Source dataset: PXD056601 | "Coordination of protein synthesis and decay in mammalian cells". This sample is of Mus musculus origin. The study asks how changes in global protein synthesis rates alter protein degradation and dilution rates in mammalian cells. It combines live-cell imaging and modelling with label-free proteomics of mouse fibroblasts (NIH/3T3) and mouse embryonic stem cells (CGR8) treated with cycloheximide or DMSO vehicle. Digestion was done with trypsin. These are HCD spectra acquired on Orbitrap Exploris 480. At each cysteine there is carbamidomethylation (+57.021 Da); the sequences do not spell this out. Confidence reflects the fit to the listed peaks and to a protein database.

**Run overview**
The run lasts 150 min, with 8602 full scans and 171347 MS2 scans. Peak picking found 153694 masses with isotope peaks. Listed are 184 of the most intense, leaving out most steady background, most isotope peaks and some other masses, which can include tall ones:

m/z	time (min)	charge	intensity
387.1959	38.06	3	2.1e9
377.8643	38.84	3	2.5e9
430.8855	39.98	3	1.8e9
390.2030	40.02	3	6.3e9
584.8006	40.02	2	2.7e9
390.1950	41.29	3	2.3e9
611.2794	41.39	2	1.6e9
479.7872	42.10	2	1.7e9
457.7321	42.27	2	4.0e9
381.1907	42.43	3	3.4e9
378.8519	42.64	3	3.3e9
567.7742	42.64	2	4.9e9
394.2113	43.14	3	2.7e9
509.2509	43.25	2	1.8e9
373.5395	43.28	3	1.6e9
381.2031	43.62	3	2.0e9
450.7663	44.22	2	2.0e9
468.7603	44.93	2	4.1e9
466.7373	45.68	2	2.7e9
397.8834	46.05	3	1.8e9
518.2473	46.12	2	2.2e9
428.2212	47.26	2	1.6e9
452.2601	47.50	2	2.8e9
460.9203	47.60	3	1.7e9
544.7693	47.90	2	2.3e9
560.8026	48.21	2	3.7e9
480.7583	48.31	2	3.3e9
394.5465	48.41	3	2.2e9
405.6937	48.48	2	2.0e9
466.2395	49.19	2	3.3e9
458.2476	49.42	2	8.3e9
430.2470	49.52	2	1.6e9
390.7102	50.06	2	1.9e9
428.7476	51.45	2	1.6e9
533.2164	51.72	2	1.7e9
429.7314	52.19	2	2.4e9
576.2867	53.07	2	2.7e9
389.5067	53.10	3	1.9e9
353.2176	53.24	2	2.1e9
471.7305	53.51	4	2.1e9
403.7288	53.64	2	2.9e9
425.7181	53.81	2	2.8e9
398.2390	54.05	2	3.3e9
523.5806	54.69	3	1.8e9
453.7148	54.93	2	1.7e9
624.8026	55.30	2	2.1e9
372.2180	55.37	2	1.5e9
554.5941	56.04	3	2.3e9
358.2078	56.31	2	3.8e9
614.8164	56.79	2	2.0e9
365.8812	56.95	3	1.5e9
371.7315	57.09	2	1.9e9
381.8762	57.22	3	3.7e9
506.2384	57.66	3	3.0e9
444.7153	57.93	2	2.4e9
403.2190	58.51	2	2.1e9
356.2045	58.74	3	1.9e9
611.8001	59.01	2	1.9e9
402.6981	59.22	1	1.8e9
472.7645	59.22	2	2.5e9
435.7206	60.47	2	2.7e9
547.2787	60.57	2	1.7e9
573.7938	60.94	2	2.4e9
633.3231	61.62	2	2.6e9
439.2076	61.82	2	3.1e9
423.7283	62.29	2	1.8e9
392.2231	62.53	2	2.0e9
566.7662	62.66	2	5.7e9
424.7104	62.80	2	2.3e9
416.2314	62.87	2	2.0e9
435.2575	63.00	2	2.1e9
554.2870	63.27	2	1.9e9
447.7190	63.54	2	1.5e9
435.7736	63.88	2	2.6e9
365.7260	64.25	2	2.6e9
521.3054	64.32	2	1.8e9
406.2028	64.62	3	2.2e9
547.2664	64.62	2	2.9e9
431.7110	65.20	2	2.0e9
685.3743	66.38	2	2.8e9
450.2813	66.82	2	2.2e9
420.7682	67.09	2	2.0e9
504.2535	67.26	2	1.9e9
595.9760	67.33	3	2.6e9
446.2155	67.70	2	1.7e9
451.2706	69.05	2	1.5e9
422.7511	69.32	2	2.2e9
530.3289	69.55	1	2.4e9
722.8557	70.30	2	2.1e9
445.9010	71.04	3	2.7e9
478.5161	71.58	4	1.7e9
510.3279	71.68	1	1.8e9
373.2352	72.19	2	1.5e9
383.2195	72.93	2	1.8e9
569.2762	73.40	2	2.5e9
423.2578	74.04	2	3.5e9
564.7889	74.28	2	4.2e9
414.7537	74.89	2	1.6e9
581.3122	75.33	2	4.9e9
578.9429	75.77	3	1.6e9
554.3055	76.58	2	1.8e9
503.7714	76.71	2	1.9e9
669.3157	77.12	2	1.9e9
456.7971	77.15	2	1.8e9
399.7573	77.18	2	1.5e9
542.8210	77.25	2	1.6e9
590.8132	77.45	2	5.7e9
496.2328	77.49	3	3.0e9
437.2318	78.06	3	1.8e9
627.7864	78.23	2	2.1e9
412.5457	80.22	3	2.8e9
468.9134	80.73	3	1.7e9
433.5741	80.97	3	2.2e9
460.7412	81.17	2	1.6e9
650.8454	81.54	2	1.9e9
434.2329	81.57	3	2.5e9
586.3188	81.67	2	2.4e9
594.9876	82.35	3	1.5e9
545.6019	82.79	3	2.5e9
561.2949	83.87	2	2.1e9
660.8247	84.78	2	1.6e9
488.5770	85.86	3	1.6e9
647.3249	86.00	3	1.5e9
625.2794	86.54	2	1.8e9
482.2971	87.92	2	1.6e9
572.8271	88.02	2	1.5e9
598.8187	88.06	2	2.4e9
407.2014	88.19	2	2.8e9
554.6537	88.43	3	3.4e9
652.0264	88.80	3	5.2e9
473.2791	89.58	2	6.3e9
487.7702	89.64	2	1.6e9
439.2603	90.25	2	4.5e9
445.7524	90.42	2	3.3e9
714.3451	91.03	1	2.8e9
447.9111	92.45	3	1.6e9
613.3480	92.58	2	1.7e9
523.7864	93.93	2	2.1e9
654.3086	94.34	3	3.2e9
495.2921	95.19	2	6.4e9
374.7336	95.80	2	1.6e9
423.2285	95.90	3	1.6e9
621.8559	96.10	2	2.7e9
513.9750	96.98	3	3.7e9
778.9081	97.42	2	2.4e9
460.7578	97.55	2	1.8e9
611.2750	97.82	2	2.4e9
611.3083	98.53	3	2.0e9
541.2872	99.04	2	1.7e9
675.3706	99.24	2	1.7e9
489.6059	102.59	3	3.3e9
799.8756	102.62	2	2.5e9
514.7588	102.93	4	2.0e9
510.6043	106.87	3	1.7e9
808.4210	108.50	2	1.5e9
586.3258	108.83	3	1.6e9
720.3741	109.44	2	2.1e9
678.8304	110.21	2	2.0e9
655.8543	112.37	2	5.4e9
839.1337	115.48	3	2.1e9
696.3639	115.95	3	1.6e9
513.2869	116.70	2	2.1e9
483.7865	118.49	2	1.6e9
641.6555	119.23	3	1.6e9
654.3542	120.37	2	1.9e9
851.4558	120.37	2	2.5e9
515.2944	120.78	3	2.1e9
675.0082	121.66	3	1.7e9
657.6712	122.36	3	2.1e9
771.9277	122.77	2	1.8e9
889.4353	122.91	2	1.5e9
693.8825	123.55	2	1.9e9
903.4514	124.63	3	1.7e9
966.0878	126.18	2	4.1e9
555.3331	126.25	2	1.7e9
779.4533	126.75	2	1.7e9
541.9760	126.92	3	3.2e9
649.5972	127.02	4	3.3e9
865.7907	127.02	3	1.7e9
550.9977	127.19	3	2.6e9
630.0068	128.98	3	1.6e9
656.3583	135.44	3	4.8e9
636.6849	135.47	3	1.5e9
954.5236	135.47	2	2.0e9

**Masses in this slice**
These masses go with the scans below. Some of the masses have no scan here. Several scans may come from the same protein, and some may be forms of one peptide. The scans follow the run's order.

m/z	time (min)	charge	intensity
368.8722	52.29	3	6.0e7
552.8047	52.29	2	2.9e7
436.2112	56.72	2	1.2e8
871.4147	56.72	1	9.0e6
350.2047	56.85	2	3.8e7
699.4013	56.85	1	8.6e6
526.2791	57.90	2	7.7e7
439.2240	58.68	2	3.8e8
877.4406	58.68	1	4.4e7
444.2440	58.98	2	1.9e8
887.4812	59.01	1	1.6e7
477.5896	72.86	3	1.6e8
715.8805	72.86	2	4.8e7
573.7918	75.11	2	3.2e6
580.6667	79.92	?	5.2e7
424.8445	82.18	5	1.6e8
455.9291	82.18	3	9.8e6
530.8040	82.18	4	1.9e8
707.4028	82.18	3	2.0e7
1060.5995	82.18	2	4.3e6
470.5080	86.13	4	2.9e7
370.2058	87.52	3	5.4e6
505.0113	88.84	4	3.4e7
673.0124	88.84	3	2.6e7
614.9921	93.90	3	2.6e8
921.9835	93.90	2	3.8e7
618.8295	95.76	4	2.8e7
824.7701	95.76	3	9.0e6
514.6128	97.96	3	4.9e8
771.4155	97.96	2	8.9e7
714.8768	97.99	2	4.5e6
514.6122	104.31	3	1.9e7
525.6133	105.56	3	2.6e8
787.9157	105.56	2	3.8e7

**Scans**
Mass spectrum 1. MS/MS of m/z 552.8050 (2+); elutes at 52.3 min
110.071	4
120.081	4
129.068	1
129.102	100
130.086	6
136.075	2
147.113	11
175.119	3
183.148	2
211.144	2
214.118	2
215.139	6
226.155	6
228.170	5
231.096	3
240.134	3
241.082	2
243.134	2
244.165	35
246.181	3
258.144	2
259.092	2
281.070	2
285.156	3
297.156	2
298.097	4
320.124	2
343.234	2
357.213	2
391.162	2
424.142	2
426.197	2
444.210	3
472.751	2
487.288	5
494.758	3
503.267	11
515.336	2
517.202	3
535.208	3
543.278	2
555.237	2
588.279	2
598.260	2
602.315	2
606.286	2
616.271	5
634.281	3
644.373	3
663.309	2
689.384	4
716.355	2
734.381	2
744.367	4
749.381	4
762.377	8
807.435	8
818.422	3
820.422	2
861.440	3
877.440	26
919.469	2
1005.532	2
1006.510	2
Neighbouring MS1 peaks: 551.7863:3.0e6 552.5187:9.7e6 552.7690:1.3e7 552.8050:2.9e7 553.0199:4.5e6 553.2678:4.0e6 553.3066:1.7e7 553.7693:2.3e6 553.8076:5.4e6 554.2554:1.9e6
Suggested sequence: VKGAFDGSVPK
Estimated probability: 0.99
Other contenders: n/a
Protein: AHNAK nucleoprotein (Ahnak, E9Q616)
Peak annotations:
120.08  imm(F)
129.10  y1-H2O
130.09  y1-NH3
147.11  y1
211.14  b2-NH3
226.16  y2-H2O
228.17  b2
244.17  y2
320.12  int FDG
343.23  y3
391.16  int GAFD
487.29  y5
494.76  y10-NH3++
503.27  y10++
602.32  y6
734.38  a8
744.37  b8-H2O
749.38  y7
762.38  b8
820.42  y8
861.44  b9
877.44  y9
1005.53  y10
Likely also present: IEENSLKEEESTEGEKEVK (4+, m/z 552.52): b2 243.13, y2 246.18, y6 689.38, y7 818.42, y8 919.47, y9 1006.51

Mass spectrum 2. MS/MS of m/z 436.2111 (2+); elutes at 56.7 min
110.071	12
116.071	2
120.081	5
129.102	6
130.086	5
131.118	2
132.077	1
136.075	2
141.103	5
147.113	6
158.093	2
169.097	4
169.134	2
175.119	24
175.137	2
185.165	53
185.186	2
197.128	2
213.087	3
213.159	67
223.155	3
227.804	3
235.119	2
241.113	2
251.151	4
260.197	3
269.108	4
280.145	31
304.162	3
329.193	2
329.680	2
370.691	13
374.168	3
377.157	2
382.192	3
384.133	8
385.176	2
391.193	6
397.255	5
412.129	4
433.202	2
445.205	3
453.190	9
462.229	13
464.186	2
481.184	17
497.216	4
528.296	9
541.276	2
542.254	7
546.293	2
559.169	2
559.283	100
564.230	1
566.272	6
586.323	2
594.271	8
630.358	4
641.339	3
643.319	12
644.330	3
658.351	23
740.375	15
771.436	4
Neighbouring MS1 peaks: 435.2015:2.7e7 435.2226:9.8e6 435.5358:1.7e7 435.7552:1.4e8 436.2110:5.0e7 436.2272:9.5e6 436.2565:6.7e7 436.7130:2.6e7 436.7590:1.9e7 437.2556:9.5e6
Suggested sequence: MPDMHIK
Estimated probability: 0.90
Other contenders: n/a
Protein: AHNAK nucleoprotein (Ahnak, E9Q616)
Peak annotations:
110.07  imm(H)
129.10  y1-H2O
130.09  y1-NH3
147.11  y1
260.20  y2
370.69  y6++
397.26  y3
528.30  y4
643.32  y5
740.38  y6
Likely also present: VLVPATDR (2+, m/z 435.75): y1 175.12, b2 213.16, y3 391.19, y4 462.23, y5 559.28, y6 658.35, y7 771.44

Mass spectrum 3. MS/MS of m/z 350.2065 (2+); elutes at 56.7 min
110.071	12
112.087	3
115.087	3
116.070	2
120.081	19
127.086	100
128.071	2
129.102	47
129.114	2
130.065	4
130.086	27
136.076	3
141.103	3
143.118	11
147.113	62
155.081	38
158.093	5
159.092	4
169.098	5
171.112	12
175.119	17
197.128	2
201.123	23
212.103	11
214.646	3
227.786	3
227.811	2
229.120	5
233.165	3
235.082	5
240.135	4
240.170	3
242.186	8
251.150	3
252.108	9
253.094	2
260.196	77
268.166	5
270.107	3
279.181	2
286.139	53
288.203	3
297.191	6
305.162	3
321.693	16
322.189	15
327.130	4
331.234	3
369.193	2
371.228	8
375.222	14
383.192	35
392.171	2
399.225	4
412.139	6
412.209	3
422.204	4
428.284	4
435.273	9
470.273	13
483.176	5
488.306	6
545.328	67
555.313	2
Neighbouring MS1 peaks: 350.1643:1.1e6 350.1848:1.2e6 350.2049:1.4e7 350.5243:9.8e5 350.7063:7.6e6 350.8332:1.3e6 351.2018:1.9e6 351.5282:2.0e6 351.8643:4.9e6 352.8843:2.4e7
Suggested sequence: GPGIDIK
Estimated probability: 0.99
Other contenders: n/a
Protein: AHNAK nucleoprotein (Ahnak, E9Q616)
Peak annotations:
127.09  a2
129.10  y1-H2O
130.09  y1-NH3
143.12  int GI-CO
147.11  y1
155.08  b2
171.11  int GI
212.10  b3
242.19  y2-H2O
260.20  y2
268.17  int PGI
286.14  int GID
321.69  y6++
375.22  y3
383.19  int PGID
399.23  int GIDI
422.20  b5-H2O
488.31  y4
545.33  y5

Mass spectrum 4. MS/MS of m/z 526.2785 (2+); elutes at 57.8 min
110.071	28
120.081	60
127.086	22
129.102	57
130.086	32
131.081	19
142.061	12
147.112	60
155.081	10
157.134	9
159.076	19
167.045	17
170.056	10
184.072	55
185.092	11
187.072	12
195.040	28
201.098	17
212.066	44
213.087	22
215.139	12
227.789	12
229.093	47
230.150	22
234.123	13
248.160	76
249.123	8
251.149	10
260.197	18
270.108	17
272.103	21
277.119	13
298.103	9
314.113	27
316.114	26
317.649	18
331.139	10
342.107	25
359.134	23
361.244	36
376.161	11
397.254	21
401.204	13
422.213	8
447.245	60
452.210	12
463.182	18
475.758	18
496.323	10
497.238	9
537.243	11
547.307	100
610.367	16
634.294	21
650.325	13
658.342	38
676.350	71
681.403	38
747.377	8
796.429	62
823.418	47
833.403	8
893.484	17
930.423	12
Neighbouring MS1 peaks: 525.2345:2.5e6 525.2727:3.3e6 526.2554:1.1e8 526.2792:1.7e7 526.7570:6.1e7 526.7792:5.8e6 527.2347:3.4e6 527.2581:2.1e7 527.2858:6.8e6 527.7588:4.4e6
Suggested sequence: TGPDANVHLK
Estimated probability: 0.99
Other contenders: n/a
Protein: AHNAK nucleoprotein (Ahnak, E9Q616)
Peak annotations:
110.07  imm(H)
129.10  y1-H2O
130.09  y1-NH3
131.08  a2
147.11  y1
159.08  b2
260.20  y2
270.11  int GPD
397.25  y3
422.21  int ANVH
447.25  y8++
475.76  y9++
496.32  y4
497.24  int PDANV
610.37  y5
634.29  int PDANVH
681.40  y6
796.43  y7
893.48  y8

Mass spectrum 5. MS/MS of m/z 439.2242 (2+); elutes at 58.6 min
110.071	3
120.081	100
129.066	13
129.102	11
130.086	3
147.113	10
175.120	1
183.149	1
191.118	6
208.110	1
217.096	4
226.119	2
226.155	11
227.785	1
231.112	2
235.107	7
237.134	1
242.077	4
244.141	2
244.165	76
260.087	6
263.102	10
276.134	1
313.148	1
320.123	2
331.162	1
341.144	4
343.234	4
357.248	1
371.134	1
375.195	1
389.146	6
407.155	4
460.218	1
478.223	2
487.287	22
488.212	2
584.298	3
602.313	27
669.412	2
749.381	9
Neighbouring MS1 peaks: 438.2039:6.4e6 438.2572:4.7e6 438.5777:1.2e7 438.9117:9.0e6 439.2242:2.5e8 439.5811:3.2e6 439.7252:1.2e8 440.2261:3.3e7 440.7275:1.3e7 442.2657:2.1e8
Against scan 1, this peptide measures about 227.16 Da lighter. Shared peaks include scan 1's y1, y2, y3, y5, y6 and y7.
Suggested sequence: GAFDGSVPK
Estimated probability: 0.99
Other contenders: n/a
Protein: AHNAK nucleoprotein (Ahnak, E9Q616)
Peak annotations:
120.08  imm(F)
129.07  b2
129.10  y1-H2O
130.09  y1-NH3
147.11  y1
226.16  y2-H2O
235.11  int FD-CO
242.08  int DGS-H2O
244.17  y2
260.09  int DGS
263.10  int FD
276.13  b3
320.12  int FDG
343.23  y3
375.20  y7++
407.16  int FDGS
487.29  y5
584.30  y6-H2O
602.31  y6
749.38  y7

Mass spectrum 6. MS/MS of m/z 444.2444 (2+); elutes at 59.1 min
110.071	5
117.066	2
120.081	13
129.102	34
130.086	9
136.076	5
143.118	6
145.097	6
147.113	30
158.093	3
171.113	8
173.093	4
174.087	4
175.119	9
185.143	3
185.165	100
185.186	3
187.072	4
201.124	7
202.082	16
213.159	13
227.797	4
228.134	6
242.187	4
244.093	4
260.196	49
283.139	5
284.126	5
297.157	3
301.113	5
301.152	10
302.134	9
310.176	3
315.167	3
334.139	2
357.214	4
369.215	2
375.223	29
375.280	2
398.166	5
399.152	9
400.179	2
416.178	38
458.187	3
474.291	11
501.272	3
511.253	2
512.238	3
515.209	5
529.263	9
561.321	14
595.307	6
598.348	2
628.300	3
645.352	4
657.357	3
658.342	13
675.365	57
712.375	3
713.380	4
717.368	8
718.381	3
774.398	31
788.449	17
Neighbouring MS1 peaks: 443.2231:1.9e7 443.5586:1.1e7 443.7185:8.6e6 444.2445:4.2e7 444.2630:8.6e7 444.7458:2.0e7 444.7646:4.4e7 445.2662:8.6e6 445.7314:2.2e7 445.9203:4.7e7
Suggested sequence: LGGGEVDLK
Estimated probability: 0.99
Other contenders: n/a
Protein: AHNAK nucleoprotein (Ahnak, E9Q616)
Peak annotations:
129.10  y1-H2O
130.09  y1-NH3
143.12  a2
147.11  y1
171.11  b2
228.13  b3
242.19  y2-H2O
244.09  int GGE
260.20  y2
301.11  int GGGE
357.21  y3-H2O
375.22  y3
474.29  y4
774.40  y8

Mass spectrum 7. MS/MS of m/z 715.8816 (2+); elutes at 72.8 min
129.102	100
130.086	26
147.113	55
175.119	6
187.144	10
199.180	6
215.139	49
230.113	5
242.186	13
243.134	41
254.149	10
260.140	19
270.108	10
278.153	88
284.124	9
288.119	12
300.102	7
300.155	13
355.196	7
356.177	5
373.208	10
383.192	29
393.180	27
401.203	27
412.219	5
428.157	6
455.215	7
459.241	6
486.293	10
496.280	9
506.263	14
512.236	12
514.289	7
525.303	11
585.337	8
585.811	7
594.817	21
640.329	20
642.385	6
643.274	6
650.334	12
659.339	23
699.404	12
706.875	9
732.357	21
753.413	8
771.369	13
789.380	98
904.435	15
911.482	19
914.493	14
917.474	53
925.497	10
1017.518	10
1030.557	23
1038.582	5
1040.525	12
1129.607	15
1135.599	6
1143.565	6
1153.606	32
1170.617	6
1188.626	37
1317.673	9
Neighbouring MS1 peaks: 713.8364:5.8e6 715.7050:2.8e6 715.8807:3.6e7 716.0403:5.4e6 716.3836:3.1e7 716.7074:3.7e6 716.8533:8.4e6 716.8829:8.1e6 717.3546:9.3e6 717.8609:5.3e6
Suggested sequence: IEGTLKGPEIDMK
Estimated probability: 0.99
Other contenders: n/a
Protein: AHNAK nucleoprotein (Ahnak, E9Q616)
Peak annotations:
129.10  y1-H2O
130.09  y1-NH3
147.11  y1
215.14  a2
242.19  int LK
243.13  b2
260.14  y2-H2O
270.11  int EGT-H2O
278.15  y2
284.12  int GPE
288.12  int EGT
300.16  b3
373.21  a4
383.19  b4-H2O
393.18  y3
401.20  b4
412.22  int KGPE
455.22  int PEID
459.24  y8++
486.29  a5
496.28  b5-H2O
506.26  y4
514.29  b5
585.81  y11-H2O++
594.82  y11++
642.39  b6
650.33  y12-H2O++
659.34  y12++
699.40  b7
706.88  precursor-H2O++
732.36  y6
771.37  y7-H2O
789.38  y7
917.47  y8
925.50  b9
1030.56  y9
1038.58  b10
1135.60  b11-H2O
1153.61  b11
1170.62  y11-H2O
1188.63  y11
1317.67  y12

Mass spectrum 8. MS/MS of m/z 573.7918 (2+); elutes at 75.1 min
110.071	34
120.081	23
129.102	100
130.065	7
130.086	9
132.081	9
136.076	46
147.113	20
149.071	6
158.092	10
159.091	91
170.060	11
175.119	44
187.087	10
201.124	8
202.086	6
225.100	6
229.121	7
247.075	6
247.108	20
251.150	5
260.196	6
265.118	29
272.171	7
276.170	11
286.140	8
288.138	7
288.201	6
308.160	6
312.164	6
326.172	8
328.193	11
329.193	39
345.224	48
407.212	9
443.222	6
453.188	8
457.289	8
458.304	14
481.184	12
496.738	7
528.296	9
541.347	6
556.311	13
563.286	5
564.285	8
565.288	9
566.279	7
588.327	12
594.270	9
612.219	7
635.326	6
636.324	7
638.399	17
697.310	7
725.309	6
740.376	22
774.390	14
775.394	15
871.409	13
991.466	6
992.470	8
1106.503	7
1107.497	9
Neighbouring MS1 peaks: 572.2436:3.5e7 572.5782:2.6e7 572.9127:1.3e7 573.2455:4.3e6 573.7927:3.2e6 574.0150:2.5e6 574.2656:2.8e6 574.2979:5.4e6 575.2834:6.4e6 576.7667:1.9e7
Relative to scan 2, the neutral mass is about 275.16 Da heavier. The peaks in common include scan 2's y1, y2, y4 and y6.
Suggested sequence: FKMPDMHIK
Estimated probability: 0.98
Other contenders: n/a
Protein: AHNAK nucleoprotein (Ahnak, E9Q616)
Peak annotations:
110.07  imm(H)
120.08  imm(F)
129.10  y1-H2O
130.09  y1-NH3
147.11  y1
260.20  y2
276.17  b2
407.21  b3
528.30  y4
565.29  precursor-NH3++
740.38  y6
871.41  y7
Likely also present: EYWMDSEGEMKPGR (3+, m/z 572.24): y1 175.12, y3 329.19, y4 457.29, y5 588.33, y7 774.39

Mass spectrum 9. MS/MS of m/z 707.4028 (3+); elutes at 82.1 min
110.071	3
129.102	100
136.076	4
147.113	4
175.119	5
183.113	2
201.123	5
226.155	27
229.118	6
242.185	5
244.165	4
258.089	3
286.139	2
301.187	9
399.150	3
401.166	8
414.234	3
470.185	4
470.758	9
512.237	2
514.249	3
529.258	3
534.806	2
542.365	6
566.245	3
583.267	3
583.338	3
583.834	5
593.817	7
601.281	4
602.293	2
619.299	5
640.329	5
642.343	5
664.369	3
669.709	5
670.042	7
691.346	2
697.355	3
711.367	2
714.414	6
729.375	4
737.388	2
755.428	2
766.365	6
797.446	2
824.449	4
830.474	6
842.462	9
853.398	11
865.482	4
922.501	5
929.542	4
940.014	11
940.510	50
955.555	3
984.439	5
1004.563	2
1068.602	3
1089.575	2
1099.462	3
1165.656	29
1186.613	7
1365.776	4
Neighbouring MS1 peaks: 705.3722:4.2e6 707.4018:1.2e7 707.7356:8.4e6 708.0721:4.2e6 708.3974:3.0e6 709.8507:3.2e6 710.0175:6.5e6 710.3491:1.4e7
Suggested sequence: IKGDLDISIPKPEGDLKGPK
Estimated probability: 0.99
Other contenders: n/a
Protein: AHNAK nucleoprotein (Ahnak, E9Q616)
Peak annotations:
129.10  y1-H2O
147.11  y1
226.16  y2-H2O
242.19  b2
244.17  y2
286.14  int GDL
301.19  y3
399.15  int PEGD
401.17  int GDLD
414.23  b4
470.76  y9++
512.24  int PEGDL
534.81  y10++
542.37  y5
583.34  y11++
583.83  y11++ M+1
640.33  int PEGDLK
642.34  b6
669.71  y19+++
670.04  y19+++ M+1
714.41  y7
755.43  b7
797.45  y15++
824.45  b8-H2O
842.46  b8
922.50  y9-H2O
940.01  y18++
940.51  y9
1068.60  y10
1165.66  y11
1365.78  y13

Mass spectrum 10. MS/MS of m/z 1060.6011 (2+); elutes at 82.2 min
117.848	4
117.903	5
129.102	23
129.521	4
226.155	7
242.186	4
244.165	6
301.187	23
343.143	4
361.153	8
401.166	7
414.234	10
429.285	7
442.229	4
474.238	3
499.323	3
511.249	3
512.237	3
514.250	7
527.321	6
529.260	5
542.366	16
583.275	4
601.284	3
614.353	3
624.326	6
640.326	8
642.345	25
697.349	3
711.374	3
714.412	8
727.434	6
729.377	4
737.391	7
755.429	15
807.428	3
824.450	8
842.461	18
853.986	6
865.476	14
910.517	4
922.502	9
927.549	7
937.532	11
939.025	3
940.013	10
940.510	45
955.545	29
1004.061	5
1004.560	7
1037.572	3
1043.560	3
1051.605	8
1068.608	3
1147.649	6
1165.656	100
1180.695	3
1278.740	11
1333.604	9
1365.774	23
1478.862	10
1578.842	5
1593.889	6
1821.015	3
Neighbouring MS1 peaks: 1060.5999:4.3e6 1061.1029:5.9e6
Same neutral mass as scan 9, in a different charge state and at about the same time. Recurring here: that scan's y3, y5, y7, y9, y10, y11, y13 and y18++.
Suggested sequence: IKGDLDISIPKPEGDLKGPK
Estimated probability: 0.99
Other contenders: n/a
Protein: AHNAK nucleoprotein (Ahnak, E9Q616)
Peak annotations:
129.10  y1-H2O
226.16  y2-H2O
242.19  b2
244.17  y2
301.19  y3
401.17  int GDLD
414.23  b4
429.29  y4
499.32  a5
512.24  int PEGDL
527.32  b5
542.37  y5
614.35  a6
640.33  int PEGDLK
642.35  b6
714.41  y7
727.43  a7
755.43  b7
824.45  b8-H2O
842.46  b8
853.99  y16++
910.52  b17++
922.50  y9-H2O
927.55  a9
937.53  b9-H2O
939.03  b18++
940.01  y18++
940.51  y9
955.55  b9
1004.06  y19++
1004.56  y19++ M+1
1051.61  precursor-H2O++
1068.61  y10
1147.65  y11-H2O
1165.66  y11
1180.70  b11
1278.74  y12
1365.77  y13
1478.86  y14
1578.84  b15
1593.89  y15

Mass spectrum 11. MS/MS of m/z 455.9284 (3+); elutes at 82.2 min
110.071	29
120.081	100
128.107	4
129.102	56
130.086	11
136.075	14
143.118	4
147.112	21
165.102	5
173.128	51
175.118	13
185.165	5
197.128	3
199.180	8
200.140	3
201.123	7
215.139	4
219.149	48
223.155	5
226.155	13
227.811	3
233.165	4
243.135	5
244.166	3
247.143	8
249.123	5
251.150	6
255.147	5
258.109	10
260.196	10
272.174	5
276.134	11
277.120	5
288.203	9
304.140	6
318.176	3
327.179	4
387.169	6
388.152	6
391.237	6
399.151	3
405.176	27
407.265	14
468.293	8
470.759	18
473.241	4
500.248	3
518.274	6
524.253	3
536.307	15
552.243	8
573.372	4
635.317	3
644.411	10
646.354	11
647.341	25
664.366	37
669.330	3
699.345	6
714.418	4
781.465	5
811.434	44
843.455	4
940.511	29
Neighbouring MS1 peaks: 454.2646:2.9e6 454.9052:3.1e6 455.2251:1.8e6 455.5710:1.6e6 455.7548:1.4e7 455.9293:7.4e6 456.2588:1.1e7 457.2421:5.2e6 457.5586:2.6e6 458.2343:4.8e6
Against scan 9, this peptide measures about 754.42 Da lighter. The two peak together, so the shorter may have broken off the longer in the ion source. The peaks in common include scan 9's y1, y2, y7, y9 and y9++.
Suggested sequence: SIPKPEGDLKGPK
Estimated probability: 0.99
Other contenders: n/a
Protein: AHNAK nucleoprotein (Ahnak, E9Q616)
Peak annotations:
129.10  y1-H2O
130.09  y1-NH3
147.11  y1
173.13  a2
201.12  b2
226.16  y2-H2O
244.17  y2
318.18  b6-NH3++
470.76  y9++
714.42  y7
843.46  y8
940.51  y9

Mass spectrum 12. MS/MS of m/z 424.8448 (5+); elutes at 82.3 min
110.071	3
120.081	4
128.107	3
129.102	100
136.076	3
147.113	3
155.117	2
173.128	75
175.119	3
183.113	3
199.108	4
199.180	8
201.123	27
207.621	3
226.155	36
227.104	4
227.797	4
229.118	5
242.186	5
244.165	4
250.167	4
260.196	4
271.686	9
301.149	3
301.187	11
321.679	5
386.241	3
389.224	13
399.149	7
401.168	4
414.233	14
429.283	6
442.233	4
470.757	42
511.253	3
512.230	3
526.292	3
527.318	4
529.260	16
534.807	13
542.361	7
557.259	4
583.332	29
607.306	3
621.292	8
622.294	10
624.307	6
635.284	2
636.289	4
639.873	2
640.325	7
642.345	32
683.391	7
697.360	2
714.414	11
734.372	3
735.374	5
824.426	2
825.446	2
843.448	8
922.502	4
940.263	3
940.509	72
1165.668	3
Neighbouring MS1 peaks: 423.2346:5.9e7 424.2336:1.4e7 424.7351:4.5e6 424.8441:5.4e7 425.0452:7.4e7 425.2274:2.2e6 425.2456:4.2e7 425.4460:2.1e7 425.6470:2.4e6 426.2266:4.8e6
Same neutral mass as scan 10, in a different charge state and at about the same time. Recurring here: that scan's b6, y2, y3, y4, y5, y7, y9 and y11.
Suggested sequence: IKGDLDISIPKPEGDLKGPK
Estimated probability: 0.99
Other contenders: n/a
Protein: AHNAK nucleoprotein (Ahnak, E9Q616)
Peak annotations:
129.10  y1-H2O
147.11  y1
173.13  int IS-CO
183.11  int IS-H2O
199.11  b4-NH3++
201.12  int IS
207.62  b4++
226.16  y2-H2O
227.10  int PE
229.12  int DL
242.19  b2
244.17  y2
271.69  y5++
301.15  int KGD
301.19  y3
321.68  b6++
386.24  a4
389.22  y11+++
399.15  int PEGD
401.17  int GDLD
414.23  b4
429.28  y4
470.76  y9++
526.29  y10-NH3++
527.32  b5
534.81  y10++
542.36  y5
583.33  y11++
639.87  y12++
640.33  int PEGDLK
642.35  b6
683.39  y13++
714.41  y7
922.50  y9-H2O
940.51  y9
1165.67  y11

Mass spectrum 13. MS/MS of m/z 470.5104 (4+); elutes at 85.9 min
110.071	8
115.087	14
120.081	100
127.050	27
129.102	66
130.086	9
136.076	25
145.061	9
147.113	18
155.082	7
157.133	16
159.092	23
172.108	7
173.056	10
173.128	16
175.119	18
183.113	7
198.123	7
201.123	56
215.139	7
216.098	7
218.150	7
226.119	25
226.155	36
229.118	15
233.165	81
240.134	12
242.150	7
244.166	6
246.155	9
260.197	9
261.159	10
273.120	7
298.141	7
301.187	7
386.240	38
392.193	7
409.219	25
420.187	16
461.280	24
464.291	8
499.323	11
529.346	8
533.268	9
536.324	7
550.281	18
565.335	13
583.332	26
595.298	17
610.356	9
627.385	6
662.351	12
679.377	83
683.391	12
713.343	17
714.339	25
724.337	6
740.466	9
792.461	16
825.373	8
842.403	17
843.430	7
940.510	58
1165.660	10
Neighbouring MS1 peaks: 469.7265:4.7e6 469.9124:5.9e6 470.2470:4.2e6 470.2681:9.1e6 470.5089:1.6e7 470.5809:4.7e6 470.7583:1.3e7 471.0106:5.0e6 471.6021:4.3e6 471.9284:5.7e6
Compared with scan 9, the neutral mass is about 241.17 Da lighter. Shared peaks include that scan's y1, y2, y3, y9, y11 and y11++. Moved by the same mass: that scan's b4 to 173.06 (b2 here).
Suggested sequence: GDLDISIPKPEGDLKGPK
Estimated probability: 0.90
Other contenders: n/a
Protein: AHNAK nucleoprotein (Ahnak, E9Q616)
Peak annotations:
129.10  y1-H2O
130.09  y1-NH3
145.06  a2
147.11  y1
173.06  b2
226.16  y2-H2O
244.17  y2
301.19  y3
583.33  y11++
683.39  y13++
940.51  y9
1165.66  y11

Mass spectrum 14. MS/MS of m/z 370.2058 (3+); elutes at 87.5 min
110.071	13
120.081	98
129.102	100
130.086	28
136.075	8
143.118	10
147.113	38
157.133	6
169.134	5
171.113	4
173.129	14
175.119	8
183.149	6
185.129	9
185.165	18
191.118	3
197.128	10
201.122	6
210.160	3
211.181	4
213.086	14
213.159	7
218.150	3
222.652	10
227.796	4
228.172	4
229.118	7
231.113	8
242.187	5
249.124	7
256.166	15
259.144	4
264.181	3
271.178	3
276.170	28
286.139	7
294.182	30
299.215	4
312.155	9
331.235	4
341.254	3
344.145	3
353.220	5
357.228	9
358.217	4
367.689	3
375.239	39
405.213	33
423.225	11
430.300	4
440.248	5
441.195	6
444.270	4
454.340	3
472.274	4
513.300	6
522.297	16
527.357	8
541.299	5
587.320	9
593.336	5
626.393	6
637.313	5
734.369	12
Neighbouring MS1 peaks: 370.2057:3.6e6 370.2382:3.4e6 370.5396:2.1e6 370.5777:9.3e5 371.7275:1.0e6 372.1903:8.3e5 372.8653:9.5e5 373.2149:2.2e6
Suggested sequence: FKVPDVQ(deam)FK
Estimated probability: 0.99
Other contenders: n/a
Protein: AHNAK nucleoprotein (Ahnak, E9Q616)
Peak annotations:
120.08  imm(F)
129.10  y1-H2O
130.09  y1-NH3
147.11  y1
169.13  int VP-CO
197.13  int VP
201.12  int VQ(deam)-CO
213.09  int PD
228.17  int KV
229.12  int VQ(deam)
259.14  b2-NH3
276.17  b2
294.18  y2
312.16  int VPD
344.15  int DVQ(deam)
357.23  b3-H2O
358.22  b3-NH3
367.69  y6++
375.24  b3
405.21  y3-H2O
423.23  y3
440.25  int KVPD
441.20  int PDVQ(deam)
472.27  y8-H2O++
522.30  y4
587.32  b5
637.31  y5
734.37  y6

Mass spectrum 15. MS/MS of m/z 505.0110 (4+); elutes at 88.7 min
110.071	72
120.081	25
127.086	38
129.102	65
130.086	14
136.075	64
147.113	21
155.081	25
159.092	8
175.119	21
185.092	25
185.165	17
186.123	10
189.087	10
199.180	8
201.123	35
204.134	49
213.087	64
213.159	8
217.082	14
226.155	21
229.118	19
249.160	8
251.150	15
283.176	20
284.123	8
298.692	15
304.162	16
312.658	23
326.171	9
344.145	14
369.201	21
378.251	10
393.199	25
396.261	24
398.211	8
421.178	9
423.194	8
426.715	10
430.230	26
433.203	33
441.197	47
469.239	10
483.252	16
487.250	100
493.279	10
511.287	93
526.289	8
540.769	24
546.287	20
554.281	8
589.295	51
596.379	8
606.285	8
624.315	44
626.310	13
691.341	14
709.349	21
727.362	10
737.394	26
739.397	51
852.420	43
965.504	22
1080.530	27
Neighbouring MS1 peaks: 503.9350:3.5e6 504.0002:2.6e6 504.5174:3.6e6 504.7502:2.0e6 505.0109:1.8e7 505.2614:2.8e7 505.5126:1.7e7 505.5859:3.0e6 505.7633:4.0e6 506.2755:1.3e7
Suggested sequence: GPKLDIDTPDIDIHGPEGK
Estimated probability: 0.99
Other contenders: n/a
Protein: AHNAK nucleoprotein (Ahnak, E9Q616)
Peak annotations:
110.07  imm(H)
127.09  a2
129.10  y1-H2O
130.09  y1-NH3
147.11  y1
155.08  b2
185.09  int PD-CO
186.12  y2-H2O
189.09  int DT-CO
201.12  int LD-CO
204.13  y2
213.09  int PD
217.08  int DT
226.16  int PK
229.12  int LD
251.15  int IH
283.18  b3
284.12  int GPE
312.66  y6++
326.17  int PDI
344.15  int DID
369.20  y7++
378.25  b4-H2O
393.20  y11+++
396.26  b4
426.72  y8++
430.23  y4
441.20  int PDID
469.24  y5-H2O
483.25  y9++
487.25  y5
493.28  b5-H2O
511.29  b5
540.77  y10++
554.28  int PDIDI
589.30  y11++
624.32  y6
691.34  int PDIDIH
737.39  y7
739.40  b7
852.42  y8
965.50  y9
1080.53  y10

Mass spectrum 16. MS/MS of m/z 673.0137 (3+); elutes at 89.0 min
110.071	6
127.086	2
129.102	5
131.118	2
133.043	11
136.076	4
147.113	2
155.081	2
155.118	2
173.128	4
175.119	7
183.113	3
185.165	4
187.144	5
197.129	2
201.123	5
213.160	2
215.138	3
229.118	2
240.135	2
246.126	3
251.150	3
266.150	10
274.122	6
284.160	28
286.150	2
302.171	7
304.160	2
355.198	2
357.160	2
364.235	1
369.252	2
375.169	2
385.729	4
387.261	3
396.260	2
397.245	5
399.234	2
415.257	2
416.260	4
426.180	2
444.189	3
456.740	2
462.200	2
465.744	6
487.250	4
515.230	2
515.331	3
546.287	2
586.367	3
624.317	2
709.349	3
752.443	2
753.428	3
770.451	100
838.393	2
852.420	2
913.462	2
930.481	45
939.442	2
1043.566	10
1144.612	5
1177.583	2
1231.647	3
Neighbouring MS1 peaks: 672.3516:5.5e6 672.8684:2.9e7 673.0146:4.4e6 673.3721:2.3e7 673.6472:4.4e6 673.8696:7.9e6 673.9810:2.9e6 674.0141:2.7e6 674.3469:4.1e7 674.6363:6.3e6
Same neutral mass as scan 15, at another charge and at about the same time. Shared peaks include scan 15's b2, b4, y1, y5 and y8.
Suggested sequence: GPKLDIDTPDIDIHGPEGK
Estimated probability: 0.90
Other contenders: n/a
Protein: AHNAK nucleoprotein (Ahnak, E9Q616)
Peak annotations:
110.07  imm(H)
127.09  a2
129.10  y1-H2O
147.11  y1
155.08  b2
266.15  b3-NH3
396.26  b4
487.25  y5
852.42  y8
1177.58  y11

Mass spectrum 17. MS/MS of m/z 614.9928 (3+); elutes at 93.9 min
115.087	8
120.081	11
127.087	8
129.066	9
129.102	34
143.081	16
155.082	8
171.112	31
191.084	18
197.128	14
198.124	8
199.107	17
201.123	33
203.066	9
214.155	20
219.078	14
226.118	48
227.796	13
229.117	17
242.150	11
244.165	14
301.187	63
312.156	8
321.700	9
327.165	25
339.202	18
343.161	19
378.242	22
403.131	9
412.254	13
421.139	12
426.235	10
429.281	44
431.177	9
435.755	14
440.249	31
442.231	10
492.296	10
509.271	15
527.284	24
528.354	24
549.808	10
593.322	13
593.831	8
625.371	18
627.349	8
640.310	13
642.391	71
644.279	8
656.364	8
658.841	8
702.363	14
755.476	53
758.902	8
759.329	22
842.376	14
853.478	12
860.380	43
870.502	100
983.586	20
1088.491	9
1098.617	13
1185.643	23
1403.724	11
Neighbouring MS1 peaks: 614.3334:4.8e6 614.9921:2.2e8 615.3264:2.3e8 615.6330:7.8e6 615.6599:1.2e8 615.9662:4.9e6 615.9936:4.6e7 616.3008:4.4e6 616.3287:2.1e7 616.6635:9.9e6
Suggested sequence: TPQISMSDIDLNVKGPK
Estimated probability: 0.99
Other contenders: n/a
Protein: AHNAK nucleoprotein (Ahnak, E9Q616)
Peak annotations:
127.09  int GP-CO
129.10  y1-H2O
155.08  int GP
171.11  a2
191.08  int SM-CO
198.12  int PQ-CO
199.11  b2
201.12  int IS
203.07  int SD
214.16  int QI-CO
219.08  int SM
226.12  int PQ
229.12  int DI
242.15  int QI
244.17  y2
301.19  y3
321.70  y6++
327.17  b3
339.20  int PQI
343.16  int DLN
378.24  y7++
412.25  y4-NH3
421.14  int SMSD
426.24  int PQIS
429.28  y4
431.18  int SDID
435.76  y8++
440.25  b4
442.23  int DLNV
492.30  y9++
509.27  b5-H2O
527.28  b5
528.35  y5
549.81  y10++
593.32  y11++
625.37  y6-NH3
640.31  b6-H2O
642.39  y6
658.84  y12++
702.36  y13++
755.48  y7
758.90  y14++
842.38  b8-H2O
853.48  y8-NH3
860.38  b8
870.50  y8
983.59  y9
1088.49  b10
1098.62  y10
1185.64  y11
1403.72  y13

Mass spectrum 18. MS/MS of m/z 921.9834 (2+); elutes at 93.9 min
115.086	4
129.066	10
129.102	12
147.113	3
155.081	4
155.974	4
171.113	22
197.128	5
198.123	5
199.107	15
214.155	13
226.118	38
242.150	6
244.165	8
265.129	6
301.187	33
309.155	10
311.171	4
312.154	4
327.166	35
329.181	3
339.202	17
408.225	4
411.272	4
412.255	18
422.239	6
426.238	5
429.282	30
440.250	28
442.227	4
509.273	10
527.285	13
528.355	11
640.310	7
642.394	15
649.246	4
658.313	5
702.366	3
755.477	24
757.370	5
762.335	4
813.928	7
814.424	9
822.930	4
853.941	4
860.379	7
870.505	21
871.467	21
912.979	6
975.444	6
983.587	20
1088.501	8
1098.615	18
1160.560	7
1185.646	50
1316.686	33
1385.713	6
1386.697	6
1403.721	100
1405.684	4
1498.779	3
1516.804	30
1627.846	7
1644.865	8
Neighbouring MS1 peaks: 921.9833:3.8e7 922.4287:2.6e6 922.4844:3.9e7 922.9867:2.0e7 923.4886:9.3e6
Same neutral mass as scan 17, at another charge and at about the same time. Recurring here: that scan's y6, y7, y8, y9, y10, y11, y13 and y13++.
Suggested sequence: TPQISMSDIDLNVKGPK
Estimated probability: 0.99
Other contenders: n/a
Protein: AHNAK nucleoprotein (Ahnak, E9Q616)
Peak annotations:
129.10  y1-H2O
147.11  y1
155.08  int GP
171.11  a2
198.12  int PQ-CO
199.11  b2
214.16  int QI-CO
226.12  int PQ
242.15  int QI
244.17  y2
301.19  y3
309.16  b3-H2O
311.17  int QIS-H2O
327.17  b3
329.18  int QIS
339.20  int PQI
411.27  y4-H2O
412.26  y4-NH3
422.24  b4-H2O
429.28  y4
440.25  b4
442.23  int DLNV
509.27  b5-H2O
527.29  b5
528.36  y5
640.31  b6-H2O
642.39  y6
702.37  y13++
755.48  y7
813.93  y15-H2O++
814.42  y15-NH3++
822.93  y15++
860.38  b8
870.51  y8
871.47  y16++
912.98  precursor-H2O++
983.59  y9
1088.50  b10
1098.62  y10
1185.65  y11
1316.69  y12
1385.71  y13-H2O
1386.70  y13-NH3
1403.72  y13
1498.78  y14-H2O
1516.80  y14
1627.85  y15-NH3
1644.87  y15

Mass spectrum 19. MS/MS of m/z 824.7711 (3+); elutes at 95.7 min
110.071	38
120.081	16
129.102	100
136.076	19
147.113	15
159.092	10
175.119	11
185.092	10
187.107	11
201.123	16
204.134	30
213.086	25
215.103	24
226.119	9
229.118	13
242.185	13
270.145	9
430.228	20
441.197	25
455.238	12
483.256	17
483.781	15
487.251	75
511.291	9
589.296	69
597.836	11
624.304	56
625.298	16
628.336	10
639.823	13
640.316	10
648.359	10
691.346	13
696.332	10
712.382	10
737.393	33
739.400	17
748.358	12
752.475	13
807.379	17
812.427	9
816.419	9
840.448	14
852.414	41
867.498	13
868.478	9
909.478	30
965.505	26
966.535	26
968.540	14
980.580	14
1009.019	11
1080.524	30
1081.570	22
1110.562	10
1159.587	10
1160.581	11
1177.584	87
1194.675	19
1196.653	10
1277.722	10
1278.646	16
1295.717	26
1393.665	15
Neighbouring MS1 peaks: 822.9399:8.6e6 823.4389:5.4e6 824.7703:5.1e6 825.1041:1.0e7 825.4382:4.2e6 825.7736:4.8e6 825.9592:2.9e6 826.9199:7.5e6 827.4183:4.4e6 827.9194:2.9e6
Against scan 16, the neutral mass is about 455.27 Da heavier. Shared peaks include that scan's y1, y5, y8 and y11.
Suggested sequence: VDIKGPKLDIDTPDIDIHGPEGK
Estimated probability: 0.99
Other contenders: n/a
Protein: AHNAK nucleoprotein (Ahnak, E9Q616)
Peak annotations:
110.07  imm(H)
129.10  y1-H2O
147.11  y1
185.09  int PD-CO
187.11  a2
201.12  int DI-CO
204.13  y2
213.09  int PD
215.10  b2
229.12  int DI
242.19  int IK
430.23  y4
441.20  int PDID
483.26  y9++
483.78  b9++
487.25  y5
589.30  y11++
597.84  b11++
624.30  y6
639.82  y12++
648.36  b12++
737.39  y7
852.41  y8
965.51  y9
1009.02  y19++
1080.52  y10
1159.59  y11-H2O
1160.58  y11-H2O M+1
1177.58  y11
1194.68  b11
1277.72  b12-H2O
1278.65  y12
1295.72  b12
1393.67  y13

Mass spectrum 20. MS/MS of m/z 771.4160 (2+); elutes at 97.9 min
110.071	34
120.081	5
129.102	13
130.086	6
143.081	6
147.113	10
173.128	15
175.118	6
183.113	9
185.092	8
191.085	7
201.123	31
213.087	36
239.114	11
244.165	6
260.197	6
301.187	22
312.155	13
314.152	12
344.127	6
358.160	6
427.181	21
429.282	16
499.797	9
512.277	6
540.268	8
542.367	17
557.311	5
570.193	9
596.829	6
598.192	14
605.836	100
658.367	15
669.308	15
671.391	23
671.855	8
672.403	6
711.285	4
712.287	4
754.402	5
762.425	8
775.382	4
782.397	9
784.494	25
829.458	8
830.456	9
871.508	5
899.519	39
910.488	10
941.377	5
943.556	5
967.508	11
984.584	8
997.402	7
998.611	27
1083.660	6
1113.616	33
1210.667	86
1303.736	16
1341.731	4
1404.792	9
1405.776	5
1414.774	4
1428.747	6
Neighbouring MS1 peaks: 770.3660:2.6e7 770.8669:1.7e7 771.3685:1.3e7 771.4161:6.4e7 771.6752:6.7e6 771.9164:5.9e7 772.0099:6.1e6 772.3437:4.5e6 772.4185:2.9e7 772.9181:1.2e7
Suggested sequence: ISMPDVDLELKGPK
Estimated probability: 0.99
Other contenders: n/a
Protein: AHNAK nucleoprotein (Ahnak, E9Q616)
Peak annotations:
129.10  y1-H2O
130.09  y1-NH3
147.11  y1
173.13  a2
183.11  b2-H2O
185.09  int PD-CO
201.12  b2
213.09  int PD
244.17  y2
301.19  y3
312.16  int PDV
314.15  b3-H2O
344.13  int MPD
358.16  int DLE
427.18  int PDVD
429.28  y4
499.80  y9++
540.27  int PDVDL
542.37  y5
557.31  y10++
596.83  y11-H2O++
605.84  y11++
669.31  int PDVDLE
784.49  y7
899.52  y8
1113.62  y10
1210.67  y11
1428.75  y13

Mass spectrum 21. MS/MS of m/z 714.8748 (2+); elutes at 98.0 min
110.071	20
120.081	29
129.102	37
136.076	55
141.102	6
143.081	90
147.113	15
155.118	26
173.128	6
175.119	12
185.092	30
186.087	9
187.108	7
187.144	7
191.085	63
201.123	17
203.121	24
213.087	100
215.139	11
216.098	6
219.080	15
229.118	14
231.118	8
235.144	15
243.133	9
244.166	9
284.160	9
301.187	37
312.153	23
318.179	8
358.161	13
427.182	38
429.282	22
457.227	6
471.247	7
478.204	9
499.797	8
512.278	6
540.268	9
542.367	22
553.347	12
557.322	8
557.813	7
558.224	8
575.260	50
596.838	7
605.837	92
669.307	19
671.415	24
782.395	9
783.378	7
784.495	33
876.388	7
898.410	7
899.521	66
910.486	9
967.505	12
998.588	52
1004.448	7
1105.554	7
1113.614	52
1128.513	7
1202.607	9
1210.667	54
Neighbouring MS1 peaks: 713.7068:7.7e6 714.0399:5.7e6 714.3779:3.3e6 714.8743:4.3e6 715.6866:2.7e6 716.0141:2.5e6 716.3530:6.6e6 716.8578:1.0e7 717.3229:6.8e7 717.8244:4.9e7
Relative to scan 20, the neutral mass is about 113.08 Da lighter. The peaks in common include scan 20's y4, y5, y7, y8, y9++, y10, y11 and y11++.
Suggested sequence: SMPDVDLELKGPK
Estimated probability: 0.99
Other contenders: n/a
Protein: AHNAK nucleoprotein (Ahnak, E9Q616)
Peak annotations:
129.10  y1-H2O
147.11  y1
185.09  int PD-CO
191.09  a2
201.12  int DL-CO
213.09  int PD
215.14  int LE-CO
219.08  b2
229.12  int DL
243.13  int LE
244.17  y2
284.16  y3-NH3
301.19  y3
312.15  int PDV
358.16  int DLE
427.18  int PDVD
429.28  y4
457.23  int VDLE
471.25  int DLEL
499.80  y9++
540.27  int PDVDL
542.37  y5
596.84  y11-H2O++
605.84  y11++
669.31  int PDVDLE
671.42  y6
784.50  y7
899.52  y8
998.59  y9
1113.61  y10
1210.67  y11

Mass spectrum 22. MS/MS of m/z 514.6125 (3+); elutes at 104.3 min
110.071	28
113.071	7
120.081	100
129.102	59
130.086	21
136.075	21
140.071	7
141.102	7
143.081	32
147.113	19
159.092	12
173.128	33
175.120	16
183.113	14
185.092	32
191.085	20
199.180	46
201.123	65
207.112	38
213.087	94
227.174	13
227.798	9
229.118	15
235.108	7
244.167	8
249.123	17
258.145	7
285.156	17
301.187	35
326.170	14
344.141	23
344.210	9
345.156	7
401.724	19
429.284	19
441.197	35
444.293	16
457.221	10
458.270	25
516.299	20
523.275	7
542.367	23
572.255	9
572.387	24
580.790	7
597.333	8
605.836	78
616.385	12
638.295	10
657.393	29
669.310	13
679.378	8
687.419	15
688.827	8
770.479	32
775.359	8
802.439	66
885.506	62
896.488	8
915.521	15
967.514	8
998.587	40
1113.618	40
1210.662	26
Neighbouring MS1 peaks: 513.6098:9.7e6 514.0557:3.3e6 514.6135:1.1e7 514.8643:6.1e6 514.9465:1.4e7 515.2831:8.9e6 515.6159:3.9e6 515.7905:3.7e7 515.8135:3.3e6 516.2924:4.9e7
The same neutral mass as scan 20, in a different charge state, but 6 min later. Recurring here: scan 20's y1, y2, y3, y4, y5, y10, y11 and y11++.
Suggested sequence: ISMPDVDLELKGPK
Estimated probability: 0.99
Other contenders: n/a
Protein: AHNAK nucleoprotein (Ahnak, E9Q616)
Peak annotations:
129.10  y1-H2O
130.09  y1-NH3
147.11  y1
173.13  a2
183.11  b2-H2O
201.12  b2
244.17  y2
301.19  y3
429.28  y4
542.37  y5
597.33  y11-NH3++
605.84  y11++
669.31  int PDVDLE
998.59  y9
1113.62  y10
1210.66  y11

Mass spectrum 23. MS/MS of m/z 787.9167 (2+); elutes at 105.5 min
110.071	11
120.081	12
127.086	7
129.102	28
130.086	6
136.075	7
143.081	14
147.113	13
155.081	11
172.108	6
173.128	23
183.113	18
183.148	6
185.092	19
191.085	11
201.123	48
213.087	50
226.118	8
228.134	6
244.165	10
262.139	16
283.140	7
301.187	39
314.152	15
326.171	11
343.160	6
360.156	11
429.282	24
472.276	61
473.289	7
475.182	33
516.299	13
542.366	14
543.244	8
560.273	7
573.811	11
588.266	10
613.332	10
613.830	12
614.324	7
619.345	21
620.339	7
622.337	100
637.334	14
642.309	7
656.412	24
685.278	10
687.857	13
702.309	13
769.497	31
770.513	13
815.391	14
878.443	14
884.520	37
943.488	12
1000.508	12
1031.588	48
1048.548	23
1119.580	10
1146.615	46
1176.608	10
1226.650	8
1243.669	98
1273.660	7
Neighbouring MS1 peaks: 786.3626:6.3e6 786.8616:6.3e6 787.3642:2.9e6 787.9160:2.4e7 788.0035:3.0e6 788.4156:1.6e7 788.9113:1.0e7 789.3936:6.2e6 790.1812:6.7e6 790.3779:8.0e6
Suggested sequence: ISMPDFDLNLKGPK
Estimated probability: 0.99
Other contenders: n/a
Protein: AHNAK nucleoprotein (Ahnak, E9Q616)
Peak annotations:
120.08  imm(F)
127.09  int GP-CO
129.10  y1-H2O
130.09  y1-NH3
147.11  y1
155.08  int GP
173.13  a2
183.11  b2-H2O
185.09  int PD-CO
201.12  b2
213.09  int PD
228.13  int LN
244.17  y2
301.19  y3
314.15  b3-H2O
343.16  int DLN
360.16  int PDF
429.28  y4
475.18  int PDFD
516.30  y9++
542.37  y5
573.81  y10++
588.27  int PDFDL
613.33  y11-H2O++
613.83  y11-NH3++
622.34  y11++
656.41  y6
687.86  y12++
702.31  int PDFDLN
769.50  y7
884.52  y8
1031.59  y9
1146.62  y10
1226.65  y11-NH3
1243.67  y11

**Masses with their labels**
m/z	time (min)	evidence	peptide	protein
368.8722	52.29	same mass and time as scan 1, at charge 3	VKGAFDGSVPK	Ahnak
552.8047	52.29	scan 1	VKGAFDGSVPK	Ahnak
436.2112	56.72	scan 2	MPDMHIK	Ahnak
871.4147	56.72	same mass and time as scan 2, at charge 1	MPDMHIK	Ahnak
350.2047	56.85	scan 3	GPGIDIK	Ahnak
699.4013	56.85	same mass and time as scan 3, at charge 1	GPGIDIK	Ahnak
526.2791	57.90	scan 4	TGPDANVHLK	Ahnak
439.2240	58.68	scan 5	GAFDGSVPK	Ahnak
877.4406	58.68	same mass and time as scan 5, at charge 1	GAFDGSVPK	Ahnak
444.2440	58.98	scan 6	LGGGEVDLK	Ahnak
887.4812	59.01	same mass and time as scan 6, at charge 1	LGGGEVDLK	Ahnak
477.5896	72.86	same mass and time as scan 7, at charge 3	IEGTLKGPEIDMK	Ahnak
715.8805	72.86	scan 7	IEGTLKGPEIDMK	Ahnak
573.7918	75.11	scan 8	FKMPDMHIK	Ahnak
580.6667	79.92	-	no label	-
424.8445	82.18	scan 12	IKGDLDISIPKPEGDLKGPK	Ahnak
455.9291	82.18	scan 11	SIPKPEGDLKGPK	Ahnak
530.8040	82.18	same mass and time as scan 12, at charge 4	IKGDLDISIPKPEGDLKGPK	Ahnak
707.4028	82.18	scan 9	IKGDLDISIPKPEGDLKGPK	Ahnak
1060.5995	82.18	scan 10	IKGDLDISIPKPEGDLKGPK	Ahnak
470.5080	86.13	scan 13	GDLDISIPKPEGDLKGPK	Ahnak
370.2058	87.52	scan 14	FKVPDVQ(deam)FK	Ahnak
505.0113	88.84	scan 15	GPKLDIDTPDIDIHGPEGK	Ahnak
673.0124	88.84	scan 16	GPKLDIDTPDIDIHGPEGK	Ahnak
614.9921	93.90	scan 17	TPQISMSDIDLNVKGPK	Ahnak
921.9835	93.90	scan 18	TPQISMSDIDLNVKGPK	Ahnak
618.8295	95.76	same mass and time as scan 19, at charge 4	VDIKGPKLDIDTPDIDIHGPEGK	Ahnak
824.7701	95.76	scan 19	VDIKGPKLDIDTPDIDIHGPEGK	Ahnak
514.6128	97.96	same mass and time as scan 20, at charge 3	ISMPDVDLELKGPK	Ahnak
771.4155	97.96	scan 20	ISMPDVDLELKGPK	Ahnak
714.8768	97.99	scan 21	SMPDVDLELKGPK	Ahnak
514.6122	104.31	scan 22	ISMPDVDLELKGPK	Ahnak
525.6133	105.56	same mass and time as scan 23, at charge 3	ISMPDFDLNLKGPK	Ahnak
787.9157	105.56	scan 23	ISMPDFDLNLKGPK	Ahnak

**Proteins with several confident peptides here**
- Scans 1, 2, 3, 4, 5, 6, 7, 8, 9, 10, 11, 12, 13, 14, 15, 16, 17, 18, 19, 20, 21, 22 and 23: 18 peptides of AHNAK nucleoprotein (Ahnak, E9Q616). These scans cover residues 4194-4200, 4225-4233, 4237-4250, 4285-4353, 4627-4664, 4695-4704 and 4715-4723 of its 5656 residues.